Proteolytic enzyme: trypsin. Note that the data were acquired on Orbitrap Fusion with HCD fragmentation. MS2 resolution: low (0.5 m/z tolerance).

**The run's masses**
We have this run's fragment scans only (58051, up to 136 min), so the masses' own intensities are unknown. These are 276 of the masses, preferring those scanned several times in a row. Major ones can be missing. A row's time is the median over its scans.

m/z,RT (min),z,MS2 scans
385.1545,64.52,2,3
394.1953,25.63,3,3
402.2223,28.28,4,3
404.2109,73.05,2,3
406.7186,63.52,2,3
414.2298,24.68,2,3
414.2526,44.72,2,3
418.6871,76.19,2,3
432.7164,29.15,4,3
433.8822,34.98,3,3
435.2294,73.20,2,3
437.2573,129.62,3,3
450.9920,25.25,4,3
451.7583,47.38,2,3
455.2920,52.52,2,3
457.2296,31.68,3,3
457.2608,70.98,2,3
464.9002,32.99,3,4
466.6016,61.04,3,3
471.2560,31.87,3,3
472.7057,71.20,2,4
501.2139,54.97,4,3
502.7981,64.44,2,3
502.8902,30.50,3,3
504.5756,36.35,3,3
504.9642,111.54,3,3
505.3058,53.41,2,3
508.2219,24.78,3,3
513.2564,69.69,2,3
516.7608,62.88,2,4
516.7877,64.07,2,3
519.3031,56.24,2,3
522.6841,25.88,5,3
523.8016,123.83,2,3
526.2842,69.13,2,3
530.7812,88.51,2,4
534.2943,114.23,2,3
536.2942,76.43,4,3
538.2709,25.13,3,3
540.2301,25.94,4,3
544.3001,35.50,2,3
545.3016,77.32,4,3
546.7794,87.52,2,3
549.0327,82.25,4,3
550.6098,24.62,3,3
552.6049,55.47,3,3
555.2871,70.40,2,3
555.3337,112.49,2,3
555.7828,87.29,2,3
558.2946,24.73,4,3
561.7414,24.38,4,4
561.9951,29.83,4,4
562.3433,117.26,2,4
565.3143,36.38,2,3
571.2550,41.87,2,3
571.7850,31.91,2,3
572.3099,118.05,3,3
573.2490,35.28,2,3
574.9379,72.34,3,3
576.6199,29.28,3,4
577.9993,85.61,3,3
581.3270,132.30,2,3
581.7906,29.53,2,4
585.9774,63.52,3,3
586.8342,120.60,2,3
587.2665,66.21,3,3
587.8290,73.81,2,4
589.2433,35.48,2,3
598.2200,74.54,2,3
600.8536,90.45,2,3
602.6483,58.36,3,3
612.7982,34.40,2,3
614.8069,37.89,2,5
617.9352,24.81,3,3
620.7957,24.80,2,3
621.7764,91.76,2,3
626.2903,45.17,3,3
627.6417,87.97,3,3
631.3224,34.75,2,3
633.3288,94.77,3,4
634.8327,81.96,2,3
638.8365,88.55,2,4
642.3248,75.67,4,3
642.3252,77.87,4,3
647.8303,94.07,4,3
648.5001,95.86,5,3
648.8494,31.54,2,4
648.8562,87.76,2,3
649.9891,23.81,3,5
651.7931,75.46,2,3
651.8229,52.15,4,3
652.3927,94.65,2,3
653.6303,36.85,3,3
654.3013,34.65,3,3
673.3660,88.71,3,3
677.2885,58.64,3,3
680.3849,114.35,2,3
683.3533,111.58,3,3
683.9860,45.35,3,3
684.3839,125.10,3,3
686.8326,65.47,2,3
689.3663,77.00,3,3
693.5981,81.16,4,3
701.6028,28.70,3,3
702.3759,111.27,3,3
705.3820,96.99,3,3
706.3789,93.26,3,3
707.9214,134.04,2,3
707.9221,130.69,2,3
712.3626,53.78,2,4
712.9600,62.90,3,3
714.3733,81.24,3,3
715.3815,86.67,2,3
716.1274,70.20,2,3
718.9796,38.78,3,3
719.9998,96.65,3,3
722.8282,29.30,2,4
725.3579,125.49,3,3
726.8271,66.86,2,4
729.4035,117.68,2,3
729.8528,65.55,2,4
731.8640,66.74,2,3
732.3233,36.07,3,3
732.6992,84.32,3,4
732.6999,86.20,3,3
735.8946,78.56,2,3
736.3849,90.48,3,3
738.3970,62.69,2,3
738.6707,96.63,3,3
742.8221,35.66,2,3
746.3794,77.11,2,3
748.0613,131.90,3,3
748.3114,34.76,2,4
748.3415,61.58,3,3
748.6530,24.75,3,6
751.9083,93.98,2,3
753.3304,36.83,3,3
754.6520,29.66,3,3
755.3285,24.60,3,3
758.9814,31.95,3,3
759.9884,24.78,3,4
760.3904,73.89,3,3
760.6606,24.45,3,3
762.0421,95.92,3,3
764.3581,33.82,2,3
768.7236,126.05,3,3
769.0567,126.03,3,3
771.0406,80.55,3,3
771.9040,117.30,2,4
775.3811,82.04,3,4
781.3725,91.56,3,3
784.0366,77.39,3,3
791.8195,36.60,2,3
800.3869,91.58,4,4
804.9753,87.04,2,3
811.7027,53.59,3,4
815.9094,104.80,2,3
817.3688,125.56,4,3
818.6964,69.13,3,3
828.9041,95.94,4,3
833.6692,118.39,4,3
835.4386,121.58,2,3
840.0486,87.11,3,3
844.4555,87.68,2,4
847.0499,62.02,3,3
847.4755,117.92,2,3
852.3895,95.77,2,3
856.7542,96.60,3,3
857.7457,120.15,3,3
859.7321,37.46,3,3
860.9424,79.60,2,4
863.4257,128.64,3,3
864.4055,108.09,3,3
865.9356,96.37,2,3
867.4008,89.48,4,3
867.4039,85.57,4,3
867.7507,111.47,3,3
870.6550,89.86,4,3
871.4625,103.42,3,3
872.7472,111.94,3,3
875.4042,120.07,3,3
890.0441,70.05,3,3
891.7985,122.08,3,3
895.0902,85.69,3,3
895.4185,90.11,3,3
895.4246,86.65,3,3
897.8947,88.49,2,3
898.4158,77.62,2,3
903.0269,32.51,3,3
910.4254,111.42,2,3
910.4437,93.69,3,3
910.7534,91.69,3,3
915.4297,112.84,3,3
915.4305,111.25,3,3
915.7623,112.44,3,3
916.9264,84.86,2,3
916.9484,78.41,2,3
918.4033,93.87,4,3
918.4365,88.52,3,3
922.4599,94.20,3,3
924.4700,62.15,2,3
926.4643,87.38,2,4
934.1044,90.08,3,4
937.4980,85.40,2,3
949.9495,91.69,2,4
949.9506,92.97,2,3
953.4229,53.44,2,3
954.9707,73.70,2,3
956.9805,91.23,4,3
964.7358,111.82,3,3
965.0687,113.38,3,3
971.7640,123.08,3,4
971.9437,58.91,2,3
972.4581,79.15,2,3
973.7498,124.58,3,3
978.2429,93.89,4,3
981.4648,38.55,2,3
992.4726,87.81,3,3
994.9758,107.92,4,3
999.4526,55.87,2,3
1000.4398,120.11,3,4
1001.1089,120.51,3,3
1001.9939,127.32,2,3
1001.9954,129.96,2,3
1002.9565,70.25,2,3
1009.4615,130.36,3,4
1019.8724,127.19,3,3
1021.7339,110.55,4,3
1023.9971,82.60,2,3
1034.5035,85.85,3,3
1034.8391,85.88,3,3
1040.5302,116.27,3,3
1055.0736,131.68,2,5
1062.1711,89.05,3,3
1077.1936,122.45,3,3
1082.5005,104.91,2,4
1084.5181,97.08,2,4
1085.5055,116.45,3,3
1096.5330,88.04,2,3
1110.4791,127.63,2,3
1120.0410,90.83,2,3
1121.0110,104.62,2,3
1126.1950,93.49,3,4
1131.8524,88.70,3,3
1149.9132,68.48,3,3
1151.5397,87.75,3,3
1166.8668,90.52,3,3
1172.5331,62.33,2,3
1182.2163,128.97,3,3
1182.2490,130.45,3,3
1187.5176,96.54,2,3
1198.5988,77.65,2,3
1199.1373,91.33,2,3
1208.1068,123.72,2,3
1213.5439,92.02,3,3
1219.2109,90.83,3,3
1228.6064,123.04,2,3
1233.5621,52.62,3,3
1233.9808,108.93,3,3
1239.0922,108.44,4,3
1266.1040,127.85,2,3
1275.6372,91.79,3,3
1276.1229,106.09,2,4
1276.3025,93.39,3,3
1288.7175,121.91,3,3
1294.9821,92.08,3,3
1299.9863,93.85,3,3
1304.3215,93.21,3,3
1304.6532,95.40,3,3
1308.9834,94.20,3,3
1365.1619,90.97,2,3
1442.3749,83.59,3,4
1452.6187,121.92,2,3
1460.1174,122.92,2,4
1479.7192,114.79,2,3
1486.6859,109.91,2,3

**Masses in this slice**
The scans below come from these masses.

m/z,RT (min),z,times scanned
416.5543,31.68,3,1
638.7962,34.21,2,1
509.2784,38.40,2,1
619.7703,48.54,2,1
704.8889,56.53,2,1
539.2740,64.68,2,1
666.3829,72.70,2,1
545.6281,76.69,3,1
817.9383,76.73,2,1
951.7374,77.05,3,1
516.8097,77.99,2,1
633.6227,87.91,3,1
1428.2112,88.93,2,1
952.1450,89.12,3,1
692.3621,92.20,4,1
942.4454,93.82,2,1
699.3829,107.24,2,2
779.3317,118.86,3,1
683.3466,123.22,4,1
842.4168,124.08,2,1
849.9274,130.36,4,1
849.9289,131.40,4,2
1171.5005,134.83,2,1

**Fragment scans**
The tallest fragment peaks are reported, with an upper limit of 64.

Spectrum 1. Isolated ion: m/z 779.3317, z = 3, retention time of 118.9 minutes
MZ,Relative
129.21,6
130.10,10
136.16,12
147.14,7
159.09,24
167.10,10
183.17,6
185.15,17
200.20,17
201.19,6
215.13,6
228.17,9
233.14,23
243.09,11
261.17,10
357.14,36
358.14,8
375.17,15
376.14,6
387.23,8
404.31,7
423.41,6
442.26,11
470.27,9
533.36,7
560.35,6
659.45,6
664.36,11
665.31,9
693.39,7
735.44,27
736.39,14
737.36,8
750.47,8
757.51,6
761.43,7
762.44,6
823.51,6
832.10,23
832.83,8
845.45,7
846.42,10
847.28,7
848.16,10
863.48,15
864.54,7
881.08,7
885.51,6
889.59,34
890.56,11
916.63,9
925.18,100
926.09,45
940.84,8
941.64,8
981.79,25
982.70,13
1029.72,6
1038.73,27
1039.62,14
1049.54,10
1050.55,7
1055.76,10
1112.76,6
Labelled peaks:
147.14 → y(1)
404.31 → y(3)
533.36 → y(4)
664.36 → y(5)
735.44 → y(6)
863.48 → y(7)
1049.54 → y(8)
750.47 → y(12)++
832.10 → y(13)++
889.59 → y(14)++
925.18 → y(15)++
981.79 → y(16)++
1038.73 → y(17)++
261.17 → b(2)
375.17 → b(3)
129.21 → y(1)-H2O
387.23 → y(3)-NH3
845.45 → y(7)-H2O
846.42 → y(7)-NH3
243.09 → b(2)-H2O
357.14 → b(3)-H2O
470.27 → b(4)-H2O
233.14 → a(2)
136.16 → imm(Y)
159.09 → imm(W)
736.39 → y(6) isotope
864.54 → y(7) isotope
1050.55 → y(8) isotope
Possible peptides: {"EMNIADYDAELWQAMEQEK, carrying a sodium ion in place of a proton (+21.982 Da) at an undetermined site": "90%"}

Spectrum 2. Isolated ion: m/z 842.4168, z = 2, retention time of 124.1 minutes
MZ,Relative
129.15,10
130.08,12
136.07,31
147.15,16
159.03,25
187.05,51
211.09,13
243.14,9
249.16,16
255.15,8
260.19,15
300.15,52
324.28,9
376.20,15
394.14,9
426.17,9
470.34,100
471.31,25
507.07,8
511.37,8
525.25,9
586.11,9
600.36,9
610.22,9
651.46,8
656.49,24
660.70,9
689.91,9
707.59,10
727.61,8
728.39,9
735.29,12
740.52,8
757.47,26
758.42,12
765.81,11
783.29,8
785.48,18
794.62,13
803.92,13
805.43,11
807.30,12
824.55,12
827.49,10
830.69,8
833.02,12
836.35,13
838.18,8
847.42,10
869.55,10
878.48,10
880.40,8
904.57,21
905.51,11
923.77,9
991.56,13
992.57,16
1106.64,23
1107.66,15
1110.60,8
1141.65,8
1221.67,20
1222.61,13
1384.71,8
Labelled peaks:
147.15 → y(1)
260.19 → y(2)
470.34 → y(4)
656.49 → y(5)
757.47 → y(6)
904.57 → y(7)
991.56 → y(8)
1106.64 → y(9)
1221.67 → y(10)
1384.71 → y(11)
187.05 → b(2)
300.15 → b(3)
129.15 → y(1)-H2O
130.08 → y(1)-NH3
243.14 → y(2)-NH3
136.07 → imm(Y)
471.31 → y(4) isotope
758.42 → y(6) isotope
905.51 → y(7) isotope
1107.66 → y(9) isotope
1222.61 → y(10) isotope
Possible peptides: {"DALYDDSFTWPLIK": "99%"}

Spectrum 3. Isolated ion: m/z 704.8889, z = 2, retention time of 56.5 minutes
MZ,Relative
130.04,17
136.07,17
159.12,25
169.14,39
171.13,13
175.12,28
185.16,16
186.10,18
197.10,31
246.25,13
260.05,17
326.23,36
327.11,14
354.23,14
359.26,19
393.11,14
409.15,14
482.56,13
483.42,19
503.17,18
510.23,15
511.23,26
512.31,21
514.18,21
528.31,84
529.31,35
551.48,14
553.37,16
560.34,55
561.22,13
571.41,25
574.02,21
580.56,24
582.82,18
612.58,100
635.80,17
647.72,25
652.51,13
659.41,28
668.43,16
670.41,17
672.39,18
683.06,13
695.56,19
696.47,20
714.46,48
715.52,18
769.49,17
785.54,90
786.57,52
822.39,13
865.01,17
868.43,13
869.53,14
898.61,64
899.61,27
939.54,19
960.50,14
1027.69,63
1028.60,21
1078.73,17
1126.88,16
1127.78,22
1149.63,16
Labelled peaks:
175.12 → y(1)
528.31 → y(4)
714.46 → y(5)
785.54 → y(6)
898.61 → y(7)
1027.69 → y(8)
1126.88 → y(9)
612.58 → y(10)++
186.10 → b(3)
511.23 → b(6)
695.56 → b(8)
960.50 → b(10)-H2O
354.23 → a(5)
159.12 → imm(W)
529.31 → y(4) isotope
715.52 → y(5) isotope
786.57 → y(6) isotope
899.61 → y(7) isotope
1028.60 → y(8) isotope
Possible peptides: {"GGAPVEIAWPQKR": "99%"}

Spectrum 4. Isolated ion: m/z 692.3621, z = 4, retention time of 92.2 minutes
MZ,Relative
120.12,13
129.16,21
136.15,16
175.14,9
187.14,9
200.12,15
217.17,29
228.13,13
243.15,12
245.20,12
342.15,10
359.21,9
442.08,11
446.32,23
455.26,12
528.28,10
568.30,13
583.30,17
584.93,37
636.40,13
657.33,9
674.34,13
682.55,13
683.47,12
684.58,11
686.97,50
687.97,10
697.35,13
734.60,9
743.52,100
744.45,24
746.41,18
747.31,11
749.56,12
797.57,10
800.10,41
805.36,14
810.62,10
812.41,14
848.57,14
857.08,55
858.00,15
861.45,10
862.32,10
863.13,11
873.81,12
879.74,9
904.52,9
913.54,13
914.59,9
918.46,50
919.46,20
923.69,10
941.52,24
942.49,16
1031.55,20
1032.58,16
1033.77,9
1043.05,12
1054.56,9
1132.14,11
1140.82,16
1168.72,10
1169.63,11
Labelled peaks:
175.14 → y(1)
446.32 → y(4)
746.41 → y(8)
861.45 → y(9)
918.46 → y(10)
1031.55 → y(11)
636.40 → y(13)++
686.97 → y(14)++
743.52 → y(15)++
857.08 → y(17)++
913.54 → y(18)++
1140.82 → y(22)++
245.20 → b(2)
812.41 → b(7)
941.52 → b(8)
1054.56 → b(9)
217.17 → a(2)
359.21 → y(3) or b(3)
584.93 → b(10)++ or y(12)++
800.10 → y(16)++ or b(14)++
1168.72 → y(12) or b(10)
747.31 → y(8) isotope
919.46 → y(10) isotope
942.49 → b(8) isotope
1032.58 → y(11) isotope
Possible peptides: {"MLNKPVEELNIITCHLGN[+0.9840]GGSVSAIR": "85%"}

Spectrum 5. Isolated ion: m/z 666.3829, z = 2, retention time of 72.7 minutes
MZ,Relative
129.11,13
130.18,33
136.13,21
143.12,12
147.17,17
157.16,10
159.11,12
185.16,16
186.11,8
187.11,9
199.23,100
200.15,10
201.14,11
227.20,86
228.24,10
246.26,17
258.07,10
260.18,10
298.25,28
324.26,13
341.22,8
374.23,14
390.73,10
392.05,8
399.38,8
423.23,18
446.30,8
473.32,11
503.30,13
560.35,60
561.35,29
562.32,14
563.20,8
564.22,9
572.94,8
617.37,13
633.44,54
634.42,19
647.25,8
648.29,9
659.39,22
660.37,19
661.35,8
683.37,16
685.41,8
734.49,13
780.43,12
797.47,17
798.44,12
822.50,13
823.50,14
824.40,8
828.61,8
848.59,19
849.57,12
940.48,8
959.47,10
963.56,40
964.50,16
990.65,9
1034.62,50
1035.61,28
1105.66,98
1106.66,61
Labelled peaks:
147.17 → y(1)
260.18 → y(2)
423.23 → y(3)
633.44 → y(5)
734.49 → y(6)
848.59 → y(7)
963.56 → y(8)
1034.62 → y(9)
1105.66 → y(10)
227.20 → b(2)
298.25 → b(3)
129.11 → y(1)-H2O
199.23 → a(2)
341.22 → a(4)
136.13 → imm(Y)
634.42 → y(5) isotope
849.57 → y(7) isotope
964.50 → y(8) isotope
1035.61 → y(9) isotope
1106.66 → y(10) isotope
Possible peptides: {"ILAADNTPLYIK": "99%"}

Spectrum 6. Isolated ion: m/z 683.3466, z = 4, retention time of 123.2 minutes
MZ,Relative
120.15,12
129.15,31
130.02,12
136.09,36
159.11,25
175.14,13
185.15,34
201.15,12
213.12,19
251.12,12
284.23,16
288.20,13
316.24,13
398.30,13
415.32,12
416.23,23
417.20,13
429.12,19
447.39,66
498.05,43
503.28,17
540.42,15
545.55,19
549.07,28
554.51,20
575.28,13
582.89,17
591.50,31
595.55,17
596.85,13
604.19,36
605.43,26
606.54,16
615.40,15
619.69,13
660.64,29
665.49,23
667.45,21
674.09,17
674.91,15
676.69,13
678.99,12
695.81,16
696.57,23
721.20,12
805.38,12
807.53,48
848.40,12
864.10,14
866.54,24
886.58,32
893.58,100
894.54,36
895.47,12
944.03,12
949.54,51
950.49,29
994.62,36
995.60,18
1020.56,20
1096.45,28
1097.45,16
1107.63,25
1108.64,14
Labelled peaks:
175.14 → y(1)
288.20 → y(2)
667.45 → y(5)
893.58 → y(7)
447.39 → y(7)++
994.62 → y(8)
498.05 → y(8)++
1107.63 → y(9)
554.51 → y(9)++
604.19 → y(10)++
660.64 → y(11)++
695.81 → y(12)++
1096.45 → b(9)
678.99 → precursor-H2O++++
159.11 → imm(W)
894.54 → y(7) isotope
995.60 → y(8) isotope
1097.45 → b(9) isotope
1108.64 → y(9) isotope
Possible peptides: {"WGLEHDEDNLMALVLTPEHLELR": "99%"}

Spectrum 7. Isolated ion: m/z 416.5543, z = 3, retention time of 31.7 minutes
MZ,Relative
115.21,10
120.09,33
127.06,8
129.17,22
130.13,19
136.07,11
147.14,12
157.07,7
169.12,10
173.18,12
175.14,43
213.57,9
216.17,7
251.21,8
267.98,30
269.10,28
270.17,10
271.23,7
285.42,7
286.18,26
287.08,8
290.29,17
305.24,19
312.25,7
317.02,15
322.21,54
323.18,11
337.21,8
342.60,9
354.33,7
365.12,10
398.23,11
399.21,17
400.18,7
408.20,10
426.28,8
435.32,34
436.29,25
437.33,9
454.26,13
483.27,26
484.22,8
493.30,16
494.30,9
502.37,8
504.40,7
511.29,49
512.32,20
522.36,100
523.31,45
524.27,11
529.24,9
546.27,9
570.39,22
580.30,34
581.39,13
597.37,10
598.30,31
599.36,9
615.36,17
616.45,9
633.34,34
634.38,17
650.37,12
Labelled peaks:
175.14 → y(1)
322.21 → y(2)
435.32 → y(3)
522.36 → y(4)
650.37 → y(5)
286.18 → b(2)
454.26 → b(4)
511.29 → b(5)
598.30 → b(6)
157.07 → y(1)-H2O
504.40 → y(4)-H2O
493.30 → b(5)-H2O
426.28 → a(4)
120.09 → imm(F)
512.32 → b(5) isotope
523.31 → y(4) isotope
599.36 → b(6) isotope
Possible peptides: {"ERPAGSQSLFR": "99%"}

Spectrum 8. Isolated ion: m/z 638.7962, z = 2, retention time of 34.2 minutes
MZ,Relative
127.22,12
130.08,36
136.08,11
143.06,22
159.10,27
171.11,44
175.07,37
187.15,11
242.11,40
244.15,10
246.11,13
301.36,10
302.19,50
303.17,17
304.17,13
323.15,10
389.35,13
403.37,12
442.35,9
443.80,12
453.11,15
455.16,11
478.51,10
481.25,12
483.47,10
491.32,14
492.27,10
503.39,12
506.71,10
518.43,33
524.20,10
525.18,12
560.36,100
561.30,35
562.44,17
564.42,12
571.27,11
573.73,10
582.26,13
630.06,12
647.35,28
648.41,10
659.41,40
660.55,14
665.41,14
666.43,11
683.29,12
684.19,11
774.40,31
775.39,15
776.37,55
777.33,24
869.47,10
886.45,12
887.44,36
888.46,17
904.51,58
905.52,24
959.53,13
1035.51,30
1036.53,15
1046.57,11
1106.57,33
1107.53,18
Labelled peaks:
175.07 → y(1)
304.17 → y(2)
403.37 → y(3)
647.35 → y(5)
776.37 → y(6)
904.51 → y(7)
1035.51 → y(8)
1106.57 → y(9)
171.11 → b(2)
242.11 → b(3)
886.45 → y(7)-H2O
887.44 → y(7)-NH3
518.43 → y(4) or y(8)++
630.06 → precursor-H2O++
648.41 → y(5) isotope
777.33 → y(6) isotope
888.46 → y(7)-NH3 isotope
905.52 → y(7) isotope
1036.53 → y(8) isotope
1107.53 → y(9) isotope
Possible peptides: {"VAAMQEEDVER": "99%"}

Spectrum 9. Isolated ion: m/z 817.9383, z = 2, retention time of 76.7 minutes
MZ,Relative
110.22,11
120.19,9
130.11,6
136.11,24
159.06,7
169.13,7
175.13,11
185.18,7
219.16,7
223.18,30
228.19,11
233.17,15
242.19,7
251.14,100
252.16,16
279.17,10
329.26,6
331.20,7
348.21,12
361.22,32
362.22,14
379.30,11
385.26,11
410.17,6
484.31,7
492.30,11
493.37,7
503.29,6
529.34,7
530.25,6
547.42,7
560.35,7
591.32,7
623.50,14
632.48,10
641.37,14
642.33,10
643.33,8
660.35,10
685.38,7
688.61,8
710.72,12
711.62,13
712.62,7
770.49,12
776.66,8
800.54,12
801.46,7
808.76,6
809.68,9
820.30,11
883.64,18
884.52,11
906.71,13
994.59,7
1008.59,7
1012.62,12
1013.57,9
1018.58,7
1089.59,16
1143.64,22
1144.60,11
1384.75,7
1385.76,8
Labelled peaks:
175.13 → y(1)
385.26 → y(3)
641.37 → y(6)
770.49 → y(7)
883.64 → y(8)
1012.62 → y(9)
1143.64 → y(10)
1384.75 → y(12)
251.14 → b(2)
379.30 → b(3)
492.30 → b(4)
233.17 → b(2)-H2O
361.22 → b(3)-H2O
223.18 → a(2)
623.50 → b(5) or y(6)-H2O
884.52 → y(8) isotope
1013.57 → y(9) isotope
1144.60 → y(10) isotope
Possible peptides: {"HLQIMELEGAQLPR": "99%"}

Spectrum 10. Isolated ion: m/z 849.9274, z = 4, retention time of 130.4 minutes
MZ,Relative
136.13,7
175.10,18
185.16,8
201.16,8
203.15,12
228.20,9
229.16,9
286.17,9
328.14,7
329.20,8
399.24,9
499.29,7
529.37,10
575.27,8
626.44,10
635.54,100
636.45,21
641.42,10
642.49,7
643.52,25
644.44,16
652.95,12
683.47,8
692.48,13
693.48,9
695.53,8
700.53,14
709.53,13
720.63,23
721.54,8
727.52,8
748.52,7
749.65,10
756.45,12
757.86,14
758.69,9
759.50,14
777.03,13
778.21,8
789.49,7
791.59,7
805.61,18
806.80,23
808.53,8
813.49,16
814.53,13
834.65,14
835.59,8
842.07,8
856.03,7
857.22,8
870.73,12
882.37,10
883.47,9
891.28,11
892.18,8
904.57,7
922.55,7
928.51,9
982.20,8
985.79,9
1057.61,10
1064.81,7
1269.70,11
Labelled peaks:
643.52 → y(5)
756.45 → y(6)
813.49 → y(7)
928.51 → y(8)
1057.61 → y(9)
1269.70 → y(11)
635.54 → y(11)++
720.63 → y(13)++
777.03 → y(14)++
834.65 → y(15)++
891.28 → y(16)++
203.15 → b(2)
789.49 → b(7)
652.95 → b(12)++
709.53 → b(13)++
808.53 → b(15)++
922.55 → b(17)++
228.20 → y(2)-H2O
185.16 → b(2)-H2O
856.03 → b(16)-H2O++
175.10 → y(1) or a(2)
529.37 → y(9)++ or b(5)-H2O
136.13 → imm(Y)
Possible peptides: {"MAEQSLEAGHYSLVVLDLGLPDEDGLHFLAR picked at isotope +1": "85%"}

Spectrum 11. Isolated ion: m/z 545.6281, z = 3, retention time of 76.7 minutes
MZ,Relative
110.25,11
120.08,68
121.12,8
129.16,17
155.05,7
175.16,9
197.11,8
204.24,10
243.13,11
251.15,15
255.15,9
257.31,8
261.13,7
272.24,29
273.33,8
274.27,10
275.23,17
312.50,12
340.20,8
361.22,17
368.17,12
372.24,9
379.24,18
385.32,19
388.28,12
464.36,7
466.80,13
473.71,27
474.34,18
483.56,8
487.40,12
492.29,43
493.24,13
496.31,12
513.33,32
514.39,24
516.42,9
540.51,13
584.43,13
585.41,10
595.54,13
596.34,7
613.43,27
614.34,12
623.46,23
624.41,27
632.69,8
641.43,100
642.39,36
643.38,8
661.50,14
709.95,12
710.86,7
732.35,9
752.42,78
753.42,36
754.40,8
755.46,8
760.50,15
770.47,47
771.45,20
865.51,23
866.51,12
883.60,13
The same neutral mass as scan 9, at another charge and at about the same time. The peaks in common include scan 9's b(2), b(3), b(4), y(1), y(3), y(6), y(7) and y(8).
Labelled peaks:
175.16 → y(1)
272.24 → y(2)
385.32 → y(3)
513.33 → y(4)
257.31 → y(4)++
584.43 → y(5)
641.43 → y(6)
770.47 → y(7)
883.60 → y(8)
251.15 → b(2)
379.24 → b(3)
492.29 → b(4)
752.42 → b(6)
865.51 → b(7)
255.15 → y(2)-NH3
496.31 → y(4)-NH3
624.41 → y(6)-NH3
361.22 → b(3)-H2O
474.34 → b(4)-H2O
464.36 → a(4)
623.46 → b(5) or y(6)-H2O
493.24 → b(4) isotope
642.39 → y(6) isotope
753.42 → b(6) isotope
771.45 → y(7) isotope
866.51 → b(7) isotope
Possible peptides: {"HLQIMELEGAQLPR": "99%"}

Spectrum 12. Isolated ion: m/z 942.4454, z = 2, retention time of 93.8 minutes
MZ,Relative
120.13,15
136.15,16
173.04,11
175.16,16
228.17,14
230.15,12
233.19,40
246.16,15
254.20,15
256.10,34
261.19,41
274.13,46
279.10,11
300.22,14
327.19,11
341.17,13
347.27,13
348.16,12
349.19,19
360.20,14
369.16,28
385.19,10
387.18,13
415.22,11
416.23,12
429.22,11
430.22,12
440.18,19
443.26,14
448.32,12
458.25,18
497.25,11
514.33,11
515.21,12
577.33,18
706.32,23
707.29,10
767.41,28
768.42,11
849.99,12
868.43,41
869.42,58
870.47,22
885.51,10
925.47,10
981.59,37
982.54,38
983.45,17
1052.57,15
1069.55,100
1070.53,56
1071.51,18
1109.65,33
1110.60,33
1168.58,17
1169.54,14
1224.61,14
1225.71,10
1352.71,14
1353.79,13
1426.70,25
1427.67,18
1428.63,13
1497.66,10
Labelled peaks:
175.16 → y(1)
349.19 → y(3)
448.32 → y(4)
577.33 → y(5)
706.32 → y(6)
869.42 → y(7)
982.54 → y(8)
1069.55 → y(9)
1168.58 → y(10)
1426.70 → y(13)
1497.66 → y(14)
173.04 → b(2)
274.13 → b(3)
387.18 → b(4)
458.25 → b(5)
515.21 → b(6)
228.17 → y(2)-H2O
256.10 → b(3)-H2O
369.16 → b(4)-H2O
440.18 → b(5)-H2O
497.25 → b(6)-H2O
246.16 → y(2) or a(3)
430.22 → a(5) or y(4)-H2O
136.15 → imm(Y)
707.29 → y(6) isotope
870.47 → y(7) isotope
983.45 → y(8) isotope
1070.53 → y(9) isotope
1169.54 → y(10) isotope
1427.67 → y(13) isotope
Possible peptides: {"DGTLAGSNVSLYEEVCAR": "90%"}

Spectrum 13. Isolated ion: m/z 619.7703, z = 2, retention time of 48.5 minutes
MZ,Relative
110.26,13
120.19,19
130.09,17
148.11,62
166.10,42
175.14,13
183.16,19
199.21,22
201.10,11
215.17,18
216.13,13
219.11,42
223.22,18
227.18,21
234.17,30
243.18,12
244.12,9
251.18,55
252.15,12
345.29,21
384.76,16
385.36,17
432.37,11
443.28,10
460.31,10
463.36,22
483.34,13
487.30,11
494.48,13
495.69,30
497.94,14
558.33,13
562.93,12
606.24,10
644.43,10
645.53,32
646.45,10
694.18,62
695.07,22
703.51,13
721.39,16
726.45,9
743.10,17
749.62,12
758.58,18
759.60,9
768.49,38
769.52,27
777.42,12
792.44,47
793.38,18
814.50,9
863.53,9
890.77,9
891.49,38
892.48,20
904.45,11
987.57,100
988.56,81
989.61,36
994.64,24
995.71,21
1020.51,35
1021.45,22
Labelled peaks:
148.11 → y(1)
219.11 → y(2)
443.28 → b(4)
606.24 → b(5)
721.39 → b(6)
792.44 → b(7)
891.49 → b(8)
1020.51 → b(9)
130.09 → y(1)-H2O
201.10 → y(2)-H2O
110.26 → imm(H)
793.38 → b(7) isotope
892.48 → b(8) isotope
1021.45 → b(9) isotope
Possible peptides: {"FSAHYDAVEAE": "99%"}

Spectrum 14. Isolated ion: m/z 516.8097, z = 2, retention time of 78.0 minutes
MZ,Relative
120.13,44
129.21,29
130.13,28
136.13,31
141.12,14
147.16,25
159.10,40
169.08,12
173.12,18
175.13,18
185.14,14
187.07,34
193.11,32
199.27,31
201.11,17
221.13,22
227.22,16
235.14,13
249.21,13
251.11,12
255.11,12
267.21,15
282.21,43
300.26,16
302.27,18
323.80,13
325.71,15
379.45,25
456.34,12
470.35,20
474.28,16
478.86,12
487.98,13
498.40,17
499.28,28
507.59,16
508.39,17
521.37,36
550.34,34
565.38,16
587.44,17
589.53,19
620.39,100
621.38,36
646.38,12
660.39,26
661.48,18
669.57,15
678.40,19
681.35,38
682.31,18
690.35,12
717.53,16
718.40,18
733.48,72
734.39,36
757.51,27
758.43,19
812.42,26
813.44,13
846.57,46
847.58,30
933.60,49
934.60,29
Labelled peaks:
147.16 → y(1)
521.37 → y(5)
620.39 → y(6)
733.48 → y(7)
846.57 → y(8)
933.60 → y(9)
187.07 → b(2)
300.26 → b(3)
129.21 → y(1)-H2O
169.08 → b(2)-H2O
282.21 → b(3)-H2O
159.10 → a(2)
587.44 → a(6)
621.38 → y(6) isotope
734.39 → y(7) isotope
847.58 → y(8) isotope
934.60 → y(9) isotope
Possible peptides: {"VSLIVCSALK": "90%"}

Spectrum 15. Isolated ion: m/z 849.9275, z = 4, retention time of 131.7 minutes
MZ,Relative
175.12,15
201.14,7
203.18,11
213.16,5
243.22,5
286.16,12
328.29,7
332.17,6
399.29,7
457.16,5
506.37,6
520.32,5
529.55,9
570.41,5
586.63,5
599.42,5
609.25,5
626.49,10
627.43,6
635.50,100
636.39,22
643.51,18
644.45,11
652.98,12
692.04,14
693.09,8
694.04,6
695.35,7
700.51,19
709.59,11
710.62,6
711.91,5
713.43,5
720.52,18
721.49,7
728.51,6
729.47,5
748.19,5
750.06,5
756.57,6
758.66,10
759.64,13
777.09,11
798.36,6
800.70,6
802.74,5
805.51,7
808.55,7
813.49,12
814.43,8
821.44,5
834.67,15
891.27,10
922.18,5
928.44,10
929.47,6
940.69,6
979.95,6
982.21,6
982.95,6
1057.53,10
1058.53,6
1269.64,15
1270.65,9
Labelled peaks:
175.12 → y(1)
506.37 → y(4)
643.51 → y(5)
756.57 → y(6)
813.49 → y(7)
928.44 → y(8)
1057.53 → y(9)
529.55 → y(9)++
1269.64 → y(11)
635.50 → y(11)++
692.04 → y(12)++
720.52 → y(13)++
777.09 → y(14)++
834.67 → y(15)++
891.27 → y(16)++
940.69 → y(17)++
203.18 → b(2)
332.17 → b(3)
609.25 → b(11)++
652.98 → b(12)++
709.59 → b(13)++
808.55 → b(15)++
700.51 → b(13)-H2O++
814.43 → y(7) isotope
929.47 → y(8) isotope
1058.53 → y(9) isotope
1270.65 → y(11) isotope
Possible peptides: {"MAEQSLEAGHYSLVVLDLGLPDEDGLHFLAR picked at isotope +1": "85%"}

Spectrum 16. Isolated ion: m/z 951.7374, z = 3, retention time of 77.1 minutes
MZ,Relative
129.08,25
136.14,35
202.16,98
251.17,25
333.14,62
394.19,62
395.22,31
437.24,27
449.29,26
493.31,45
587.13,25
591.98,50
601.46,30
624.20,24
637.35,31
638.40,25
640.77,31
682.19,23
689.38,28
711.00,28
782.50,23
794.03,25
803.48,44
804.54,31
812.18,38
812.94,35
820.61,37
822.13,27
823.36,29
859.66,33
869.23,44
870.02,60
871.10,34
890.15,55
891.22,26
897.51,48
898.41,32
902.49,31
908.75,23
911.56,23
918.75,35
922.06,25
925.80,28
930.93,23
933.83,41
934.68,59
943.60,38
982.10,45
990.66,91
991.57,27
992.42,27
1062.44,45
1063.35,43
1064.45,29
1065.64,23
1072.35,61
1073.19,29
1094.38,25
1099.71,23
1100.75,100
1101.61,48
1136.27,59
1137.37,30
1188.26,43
Labelled peaks:
394.19 → y(4)
493.31 → y(5)
689.38 → y(7)
803.48 → y(9)
1062.44 → y(12)
812.18 → y(17)++
869.23 → y(19)++
933.83 → y(20)++
990.66 → y(21)++
1072.35 → y(22)++
1100.75 → y(23)++
1136.27 → y(24)++
202.16 → b(2)
333.14 → b(3)
129.08 → y(1)-H2O
823.36 → b(16)-H2O++
136.14 → imm(Y)
Possible peptides: {"SNMFCAGYLEGGKDSCQGDSGGPVVCSGK": "90%"}

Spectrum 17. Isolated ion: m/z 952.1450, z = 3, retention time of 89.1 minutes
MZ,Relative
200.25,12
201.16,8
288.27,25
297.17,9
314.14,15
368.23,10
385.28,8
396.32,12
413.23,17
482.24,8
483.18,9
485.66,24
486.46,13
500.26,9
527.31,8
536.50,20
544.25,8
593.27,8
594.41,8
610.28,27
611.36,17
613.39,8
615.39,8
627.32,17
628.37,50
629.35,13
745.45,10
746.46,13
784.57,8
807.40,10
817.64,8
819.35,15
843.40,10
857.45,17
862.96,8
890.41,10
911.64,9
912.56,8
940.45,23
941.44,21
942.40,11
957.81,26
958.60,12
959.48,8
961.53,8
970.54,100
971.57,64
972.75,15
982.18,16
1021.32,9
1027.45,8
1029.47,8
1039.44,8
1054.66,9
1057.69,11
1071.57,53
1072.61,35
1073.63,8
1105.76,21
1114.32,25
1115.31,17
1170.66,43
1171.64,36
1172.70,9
Labelled peaks:
288.27 → y(2)
745.45 → y(6)
970.54 → y(8)
1071.57 → y(9)
536.50 → y(9)++
1170.66 → y(10)
807.40 → y(15)++
957.81 → y(18)++
1114.32 → y(21)++
200.25 → b(2)
314.14 → b(3)
413.23 → b(4)
500.26 → b(5)
628.37 → b(6)
627.32 → y(5)-NH3
527.31 → y(9)-H2O++
297.17 → b(3)-NH3
482.24 → b(5)-H2O
610.28 → b(6)-H2O
784.57 → b(16)-H2O++
629.35 → b(6) isotope
971.57 → y(8) isotope
1072.61 → y(9) isotope
1171.64 → y(10) isotope
Possible peptides: {"QANVSQPDTPFGGGQTVVTPQTQIDLR": "90%"}

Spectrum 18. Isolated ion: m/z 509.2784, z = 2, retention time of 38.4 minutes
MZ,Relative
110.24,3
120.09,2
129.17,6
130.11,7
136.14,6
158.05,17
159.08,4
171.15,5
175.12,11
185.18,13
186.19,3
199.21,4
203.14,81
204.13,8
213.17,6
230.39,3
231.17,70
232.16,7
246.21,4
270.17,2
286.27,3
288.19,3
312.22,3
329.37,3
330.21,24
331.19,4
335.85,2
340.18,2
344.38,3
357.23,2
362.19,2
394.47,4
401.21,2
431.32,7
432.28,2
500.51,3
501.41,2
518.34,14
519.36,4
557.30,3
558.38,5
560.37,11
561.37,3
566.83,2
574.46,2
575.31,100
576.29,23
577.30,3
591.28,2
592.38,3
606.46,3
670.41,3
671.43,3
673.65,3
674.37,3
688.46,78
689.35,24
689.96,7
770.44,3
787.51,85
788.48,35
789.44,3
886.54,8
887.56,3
Labelled peaks:
175.12 → y(1)
431.32 → y(4)
518.34 → y(5)
575.31 → y(6)
688.46 → y(7)
787.51 → y(8)
886.54 → y(9)
231.17 → b(2)
330.21 → b(3)
158.05 → y(1)-NH3
286.27 → y(2)-NH3
357.23 → y(3)-NH3
557.30 → y(6)-H2O
558.38 → y(6)-NH3
670.41 → y(7)-H2O
770.44 → y(8)-NH3
213.17 → b(2)-H2O
312.22 → b(3)-H2O
203.14 → a(2)
432.28 → y(4) isotope
519.36 → y(5) isotope
576.29 → y(6) isotope
689.35 → y(7) isotope
788.48 → y(8) isotope
887.56 → y(9) isotope
Possible peptides: {"MVVLGSGAQR": "99%"}

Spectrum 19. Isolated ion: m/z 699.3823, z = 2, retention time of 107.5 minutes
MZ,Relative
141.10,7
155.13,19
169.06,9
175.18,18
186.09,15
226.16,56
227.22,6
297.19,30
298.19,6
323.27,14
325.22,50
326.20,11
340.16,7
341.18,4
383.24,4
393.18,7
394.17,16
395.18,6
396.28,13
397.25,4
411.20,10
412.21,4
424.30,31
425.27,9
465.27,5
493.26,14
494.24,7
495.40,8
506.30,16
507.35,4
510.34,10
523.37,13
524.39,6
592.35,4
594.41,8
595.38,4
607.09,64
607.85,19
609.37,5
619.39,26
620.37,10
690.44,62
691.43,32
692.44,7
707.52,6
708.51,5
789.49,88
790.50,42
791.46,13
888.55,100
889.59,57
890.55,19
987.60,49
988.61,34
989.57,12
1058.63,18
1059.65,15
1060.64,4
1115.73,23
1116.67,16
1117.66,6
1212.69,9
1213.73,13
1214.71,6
Labelled peaks:
175.18 → y(1)
506.30 → y(4)
619.39 → y(5)
789.49 → y(7)
888.55 → y(8)
987.60 → y(9)
1058.63 → y(10)
1115.73 → y(11)
1212.69 → y(12)
607.09 → y(12)++
186.09 → b(2)
340.16 → b(4)
411.20 → b(5)
510.34 → b(6)
609.37 → b(7)
708.51 → b(8)
169.06 → b(2)-NH3
323.27 → b(4)-NH3
394.17 → b(5)-NH3
493.26 → b(6)-NH3
592.35 → b(7)-NH3
383.24 → a(5)
395.18 → b(5)-NH3 isotope
507.35 → y(4) isotope
620.37 → y(5) isotope
790.50 → y(7) isotope
889.59 → y(8) isotope
988.61 → y(9) isotope
1059.65 → y(10) isotope
1116.67 → y(11) isotope
Possible peptides: {"ANPGAVVVAIICDR": "90%"}

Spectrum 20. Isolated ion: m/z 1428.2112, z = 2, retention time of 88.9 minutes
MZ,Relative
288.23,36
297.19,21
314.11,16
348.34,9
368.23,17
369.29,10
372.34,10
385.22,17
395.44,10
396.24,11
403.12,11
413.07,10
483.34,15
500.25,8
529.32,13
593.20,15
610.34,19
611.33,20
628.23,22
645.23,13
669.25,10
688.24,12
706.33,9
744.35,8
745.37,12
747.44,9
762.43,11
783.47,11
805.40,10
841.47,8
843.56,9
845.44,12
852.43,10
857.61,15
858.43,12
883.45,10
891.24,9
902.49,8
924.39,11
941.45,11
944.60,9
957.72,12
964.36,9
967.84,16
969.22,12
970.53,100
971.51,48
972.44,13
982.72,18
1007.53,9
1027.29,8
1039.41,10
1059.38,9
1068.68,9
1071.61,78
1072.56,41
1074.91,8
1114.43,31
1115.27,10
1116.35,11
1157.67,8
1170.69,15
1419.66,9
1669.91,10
Against scan 17, this peptide measures about 0.99 Da heavier. Shared peaks include that scan's b(5), b(6), y(2), y(6), y(8), y(9), y(10) and y(21)++.
Labelled peaks:
288.23 → y(2)
403.12 → y(3)
745.37 → y(6)
970.53 → y(8)
1071.61 → y(9)
1170.69 → y(10)
1114.43 → y(21)++
314.11 → b(3)
500.25 → b(5)
628.23 → b(6)
941.45 → b(9)
297.19 → b(3)-NH3
396.24 → b(4)-NH3
610.34 → b(6)-H2O
611.33 → b(6)-NH3
924.39 → b(9)-NH3
1157.67 → a(11)
385.22 → a(4) or y(3)-H2O
971.51 → y(8) isotope
1072.56 → y(9) isotope
Possible peptides: {"QANVSQPDTPFGGGQ[+0.9840]TVVTPQTQIDLR": "50%", "QANVSQPDTPFGGGQTVVTPQTQIDLR picked at isotope +1": "5%"}

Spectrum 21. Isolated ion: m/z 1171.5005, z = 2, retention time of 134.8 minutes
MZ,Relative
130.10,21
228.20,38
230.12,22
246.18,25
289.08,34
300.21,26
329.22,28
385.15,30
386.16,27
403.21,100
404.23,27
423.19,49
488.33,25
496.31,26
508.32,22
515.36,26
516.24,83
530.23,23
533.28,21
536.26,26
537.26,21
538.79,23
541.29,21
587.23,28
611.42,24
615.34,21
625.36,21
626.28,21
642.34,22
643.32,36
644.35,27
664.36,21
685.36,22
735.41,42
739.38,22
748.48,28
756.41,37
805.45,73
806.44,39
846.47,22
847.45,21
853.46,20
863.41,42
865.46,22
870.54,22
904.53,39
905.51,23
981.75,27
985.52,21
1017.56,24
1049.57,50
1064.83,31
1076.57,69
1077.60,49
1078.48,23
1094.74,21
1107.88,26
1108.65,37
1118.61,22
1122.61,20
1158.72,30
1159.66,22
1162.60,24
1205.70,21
Relative to scan 1, this peptide measures about 6.01 Da heavier. Recurring here: that scan's y(3), y(4), y(5), y(6), y(7) and y(8).
Labelled peaks:
404.23 → y(3)
533.28 → y(4)
664.36 → y(5)
735.41 → y(6)
863.41 → y(7)
1049.57 → y(8)
1162.60 → y(9)
739.38 → y(12)++
289.08 → b(2)
403.21 → b(3)
516.24 → b(4)
587.23 → b(5)
865.46 → b(7)
846.47 → y(7)-NH3
385.15 → b(3)-H2O
685.36 → b(6)-NH3
488.33 → a(4)
130.10 → a(1) or y(1)-NH3
Possible peptides: {"[+27.9949]-EMNIADYDAELWQAMEQEK": "90%"}

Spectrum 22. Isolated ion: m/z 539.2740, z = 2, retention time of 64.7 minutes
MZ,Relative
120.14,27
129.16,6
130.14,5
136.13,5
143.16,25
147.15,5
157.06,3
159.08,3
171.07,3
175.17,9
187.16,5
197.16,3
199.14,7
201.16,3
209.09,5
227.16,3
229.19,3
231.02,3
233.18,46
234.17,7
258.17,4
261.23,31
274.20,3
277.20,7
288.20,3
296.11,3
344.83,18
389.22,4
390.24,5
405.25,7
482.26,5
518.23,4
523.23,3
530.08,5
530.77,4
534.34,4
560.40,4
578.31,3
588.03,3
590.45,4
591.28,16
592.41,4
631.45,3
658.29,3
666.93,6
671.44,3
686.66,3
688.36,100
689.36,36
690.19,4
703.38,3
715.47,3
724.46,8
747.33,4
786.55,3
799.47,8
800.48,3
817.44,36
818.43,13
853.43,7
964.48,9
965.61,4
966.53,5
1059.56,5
Labelled peaks:
175.17 → y(1)
274.20 → y(2)
405.25 → y(3)
534.34 → y(4)
591.28 → y(5)
688.36 → y(6)
344.83 → y(6)++
817.44 → y(7)
964.48 → y(8)
261.23 → b(2)
390.24 → b(3)
157.06 → y(1)-H2O
671.44 → y(6)-NH3
799.47 → y(7)-H2O
233.18 → a(2)
120.14 → imm(F)
592.41 → y(5) isotope
689.36 → y(6) isotope
818.43 → y(7) isotope
965.61 → y(8) isotope
Possible peptides: {"LFEPGEMVR": "99%"}

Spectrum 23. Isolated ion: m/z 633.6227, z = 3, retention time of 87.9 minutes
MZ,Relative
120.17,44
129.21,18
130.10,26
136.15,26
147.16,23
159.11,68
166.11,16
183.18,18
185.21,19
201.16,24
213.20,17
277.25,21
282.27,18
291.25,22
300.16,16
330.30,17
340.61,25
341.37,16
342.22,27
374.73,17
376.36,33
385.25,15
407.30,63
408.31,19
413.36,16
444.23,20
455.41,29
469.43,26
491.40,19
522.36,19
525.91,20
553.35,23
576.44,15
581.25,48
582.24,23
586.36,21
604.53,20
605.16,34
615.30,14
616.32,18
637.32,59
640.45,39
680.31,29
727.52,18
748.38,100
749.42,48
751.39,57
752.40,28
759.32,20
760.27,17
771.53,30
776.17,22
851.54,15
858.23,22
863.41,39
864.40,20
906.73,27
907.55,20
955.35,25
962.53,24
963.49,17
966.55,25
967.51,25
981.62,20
Labelled peaks:
147.16 → y(1)
407.30 → y(3)
522.36 → y(4)
748.38 → y(6)
374.73 → y(6)++
863.41 → y(7)
962.53 → y(8)
166.11 → b(1)
444.23 → b(3)
581.25 → b(4)
291.25 → b(4)++
680.31 → b(5)
751.39 → b(6)
376.36 → b(6)++
469.43 → b(7)++
576.44 → b(9)++
130.10 → y(1)-NH3
120.17 → imm(F)
136.15 → imm(Y)
159.11 → imm(W)
408.31 → y(3) isotope
582.24 → b(4) isotope
749.42 → y(6) isotope
752.40 → b(6) isotope
864.40 → y(7) isotope
963.49 → y(8) isotope
Possible peptides: {"[+27.9949]-HMFHVAWVDPEDPYK": "85%"}

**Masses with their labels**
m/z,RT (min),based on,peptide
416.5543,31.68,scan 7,ERPAGSQSLFR
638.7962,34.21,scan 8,VAAMQEEDVER
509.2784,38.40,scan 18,MVVLGSGAQR
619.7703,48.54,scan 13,FSAHYDAVEAE
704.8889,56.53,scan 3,GGAPVEIAWPQKR
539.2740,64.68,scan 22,LFEPGEMVR
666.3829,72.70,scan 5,ILAADNTPLYIK
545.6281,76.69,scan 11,HLQIMELEGAQLPR
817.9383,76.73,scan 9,HLQIMELEGAQLPR
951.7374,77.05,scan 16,SNMFCAGYLEGGKDSCQGDSGGPVVCSGK
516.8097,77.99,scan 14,VSLIVCSALK
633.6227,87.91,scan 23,[+27.9949]-HMFHVAWVDPEDPYK
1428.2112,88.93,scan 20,QANVSQPDTPFGGGQ[+0.9840]TVVTPQTQIDLR (uncertain)
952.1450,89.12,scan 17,QANVSQPDTPFGGGQTVVTPQTQIDLR
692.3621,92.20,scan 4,MLNKPVEELNIITCHLGN[+0.9840]GGSVSAIR
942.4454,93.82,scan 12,DGTLAGSNVSLYEEVCAR
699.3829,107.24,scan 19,ANPGAVVVAIICDR
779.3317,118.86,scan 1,EMNIADYDAELWQAMEQEK + a sodium ion in place of a proton (+21.982 Da) (site open)
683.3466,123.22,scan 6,WGLEHDEDNLMALVLTPEHLELR
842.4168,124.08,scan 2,DALYDDSFTWPLIK
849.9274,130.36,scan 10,MAEQSLEAGHYSLVVLDLGLPDEDGLHFLAR picked at isotope +1
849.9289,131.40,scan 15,MAEQSLEAGHYSLVVLDLGLPDEDGLHFLAR picked at isotope +1
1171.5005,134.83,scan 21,[+27.9949]-EMNIADYDAELWQAMEQEK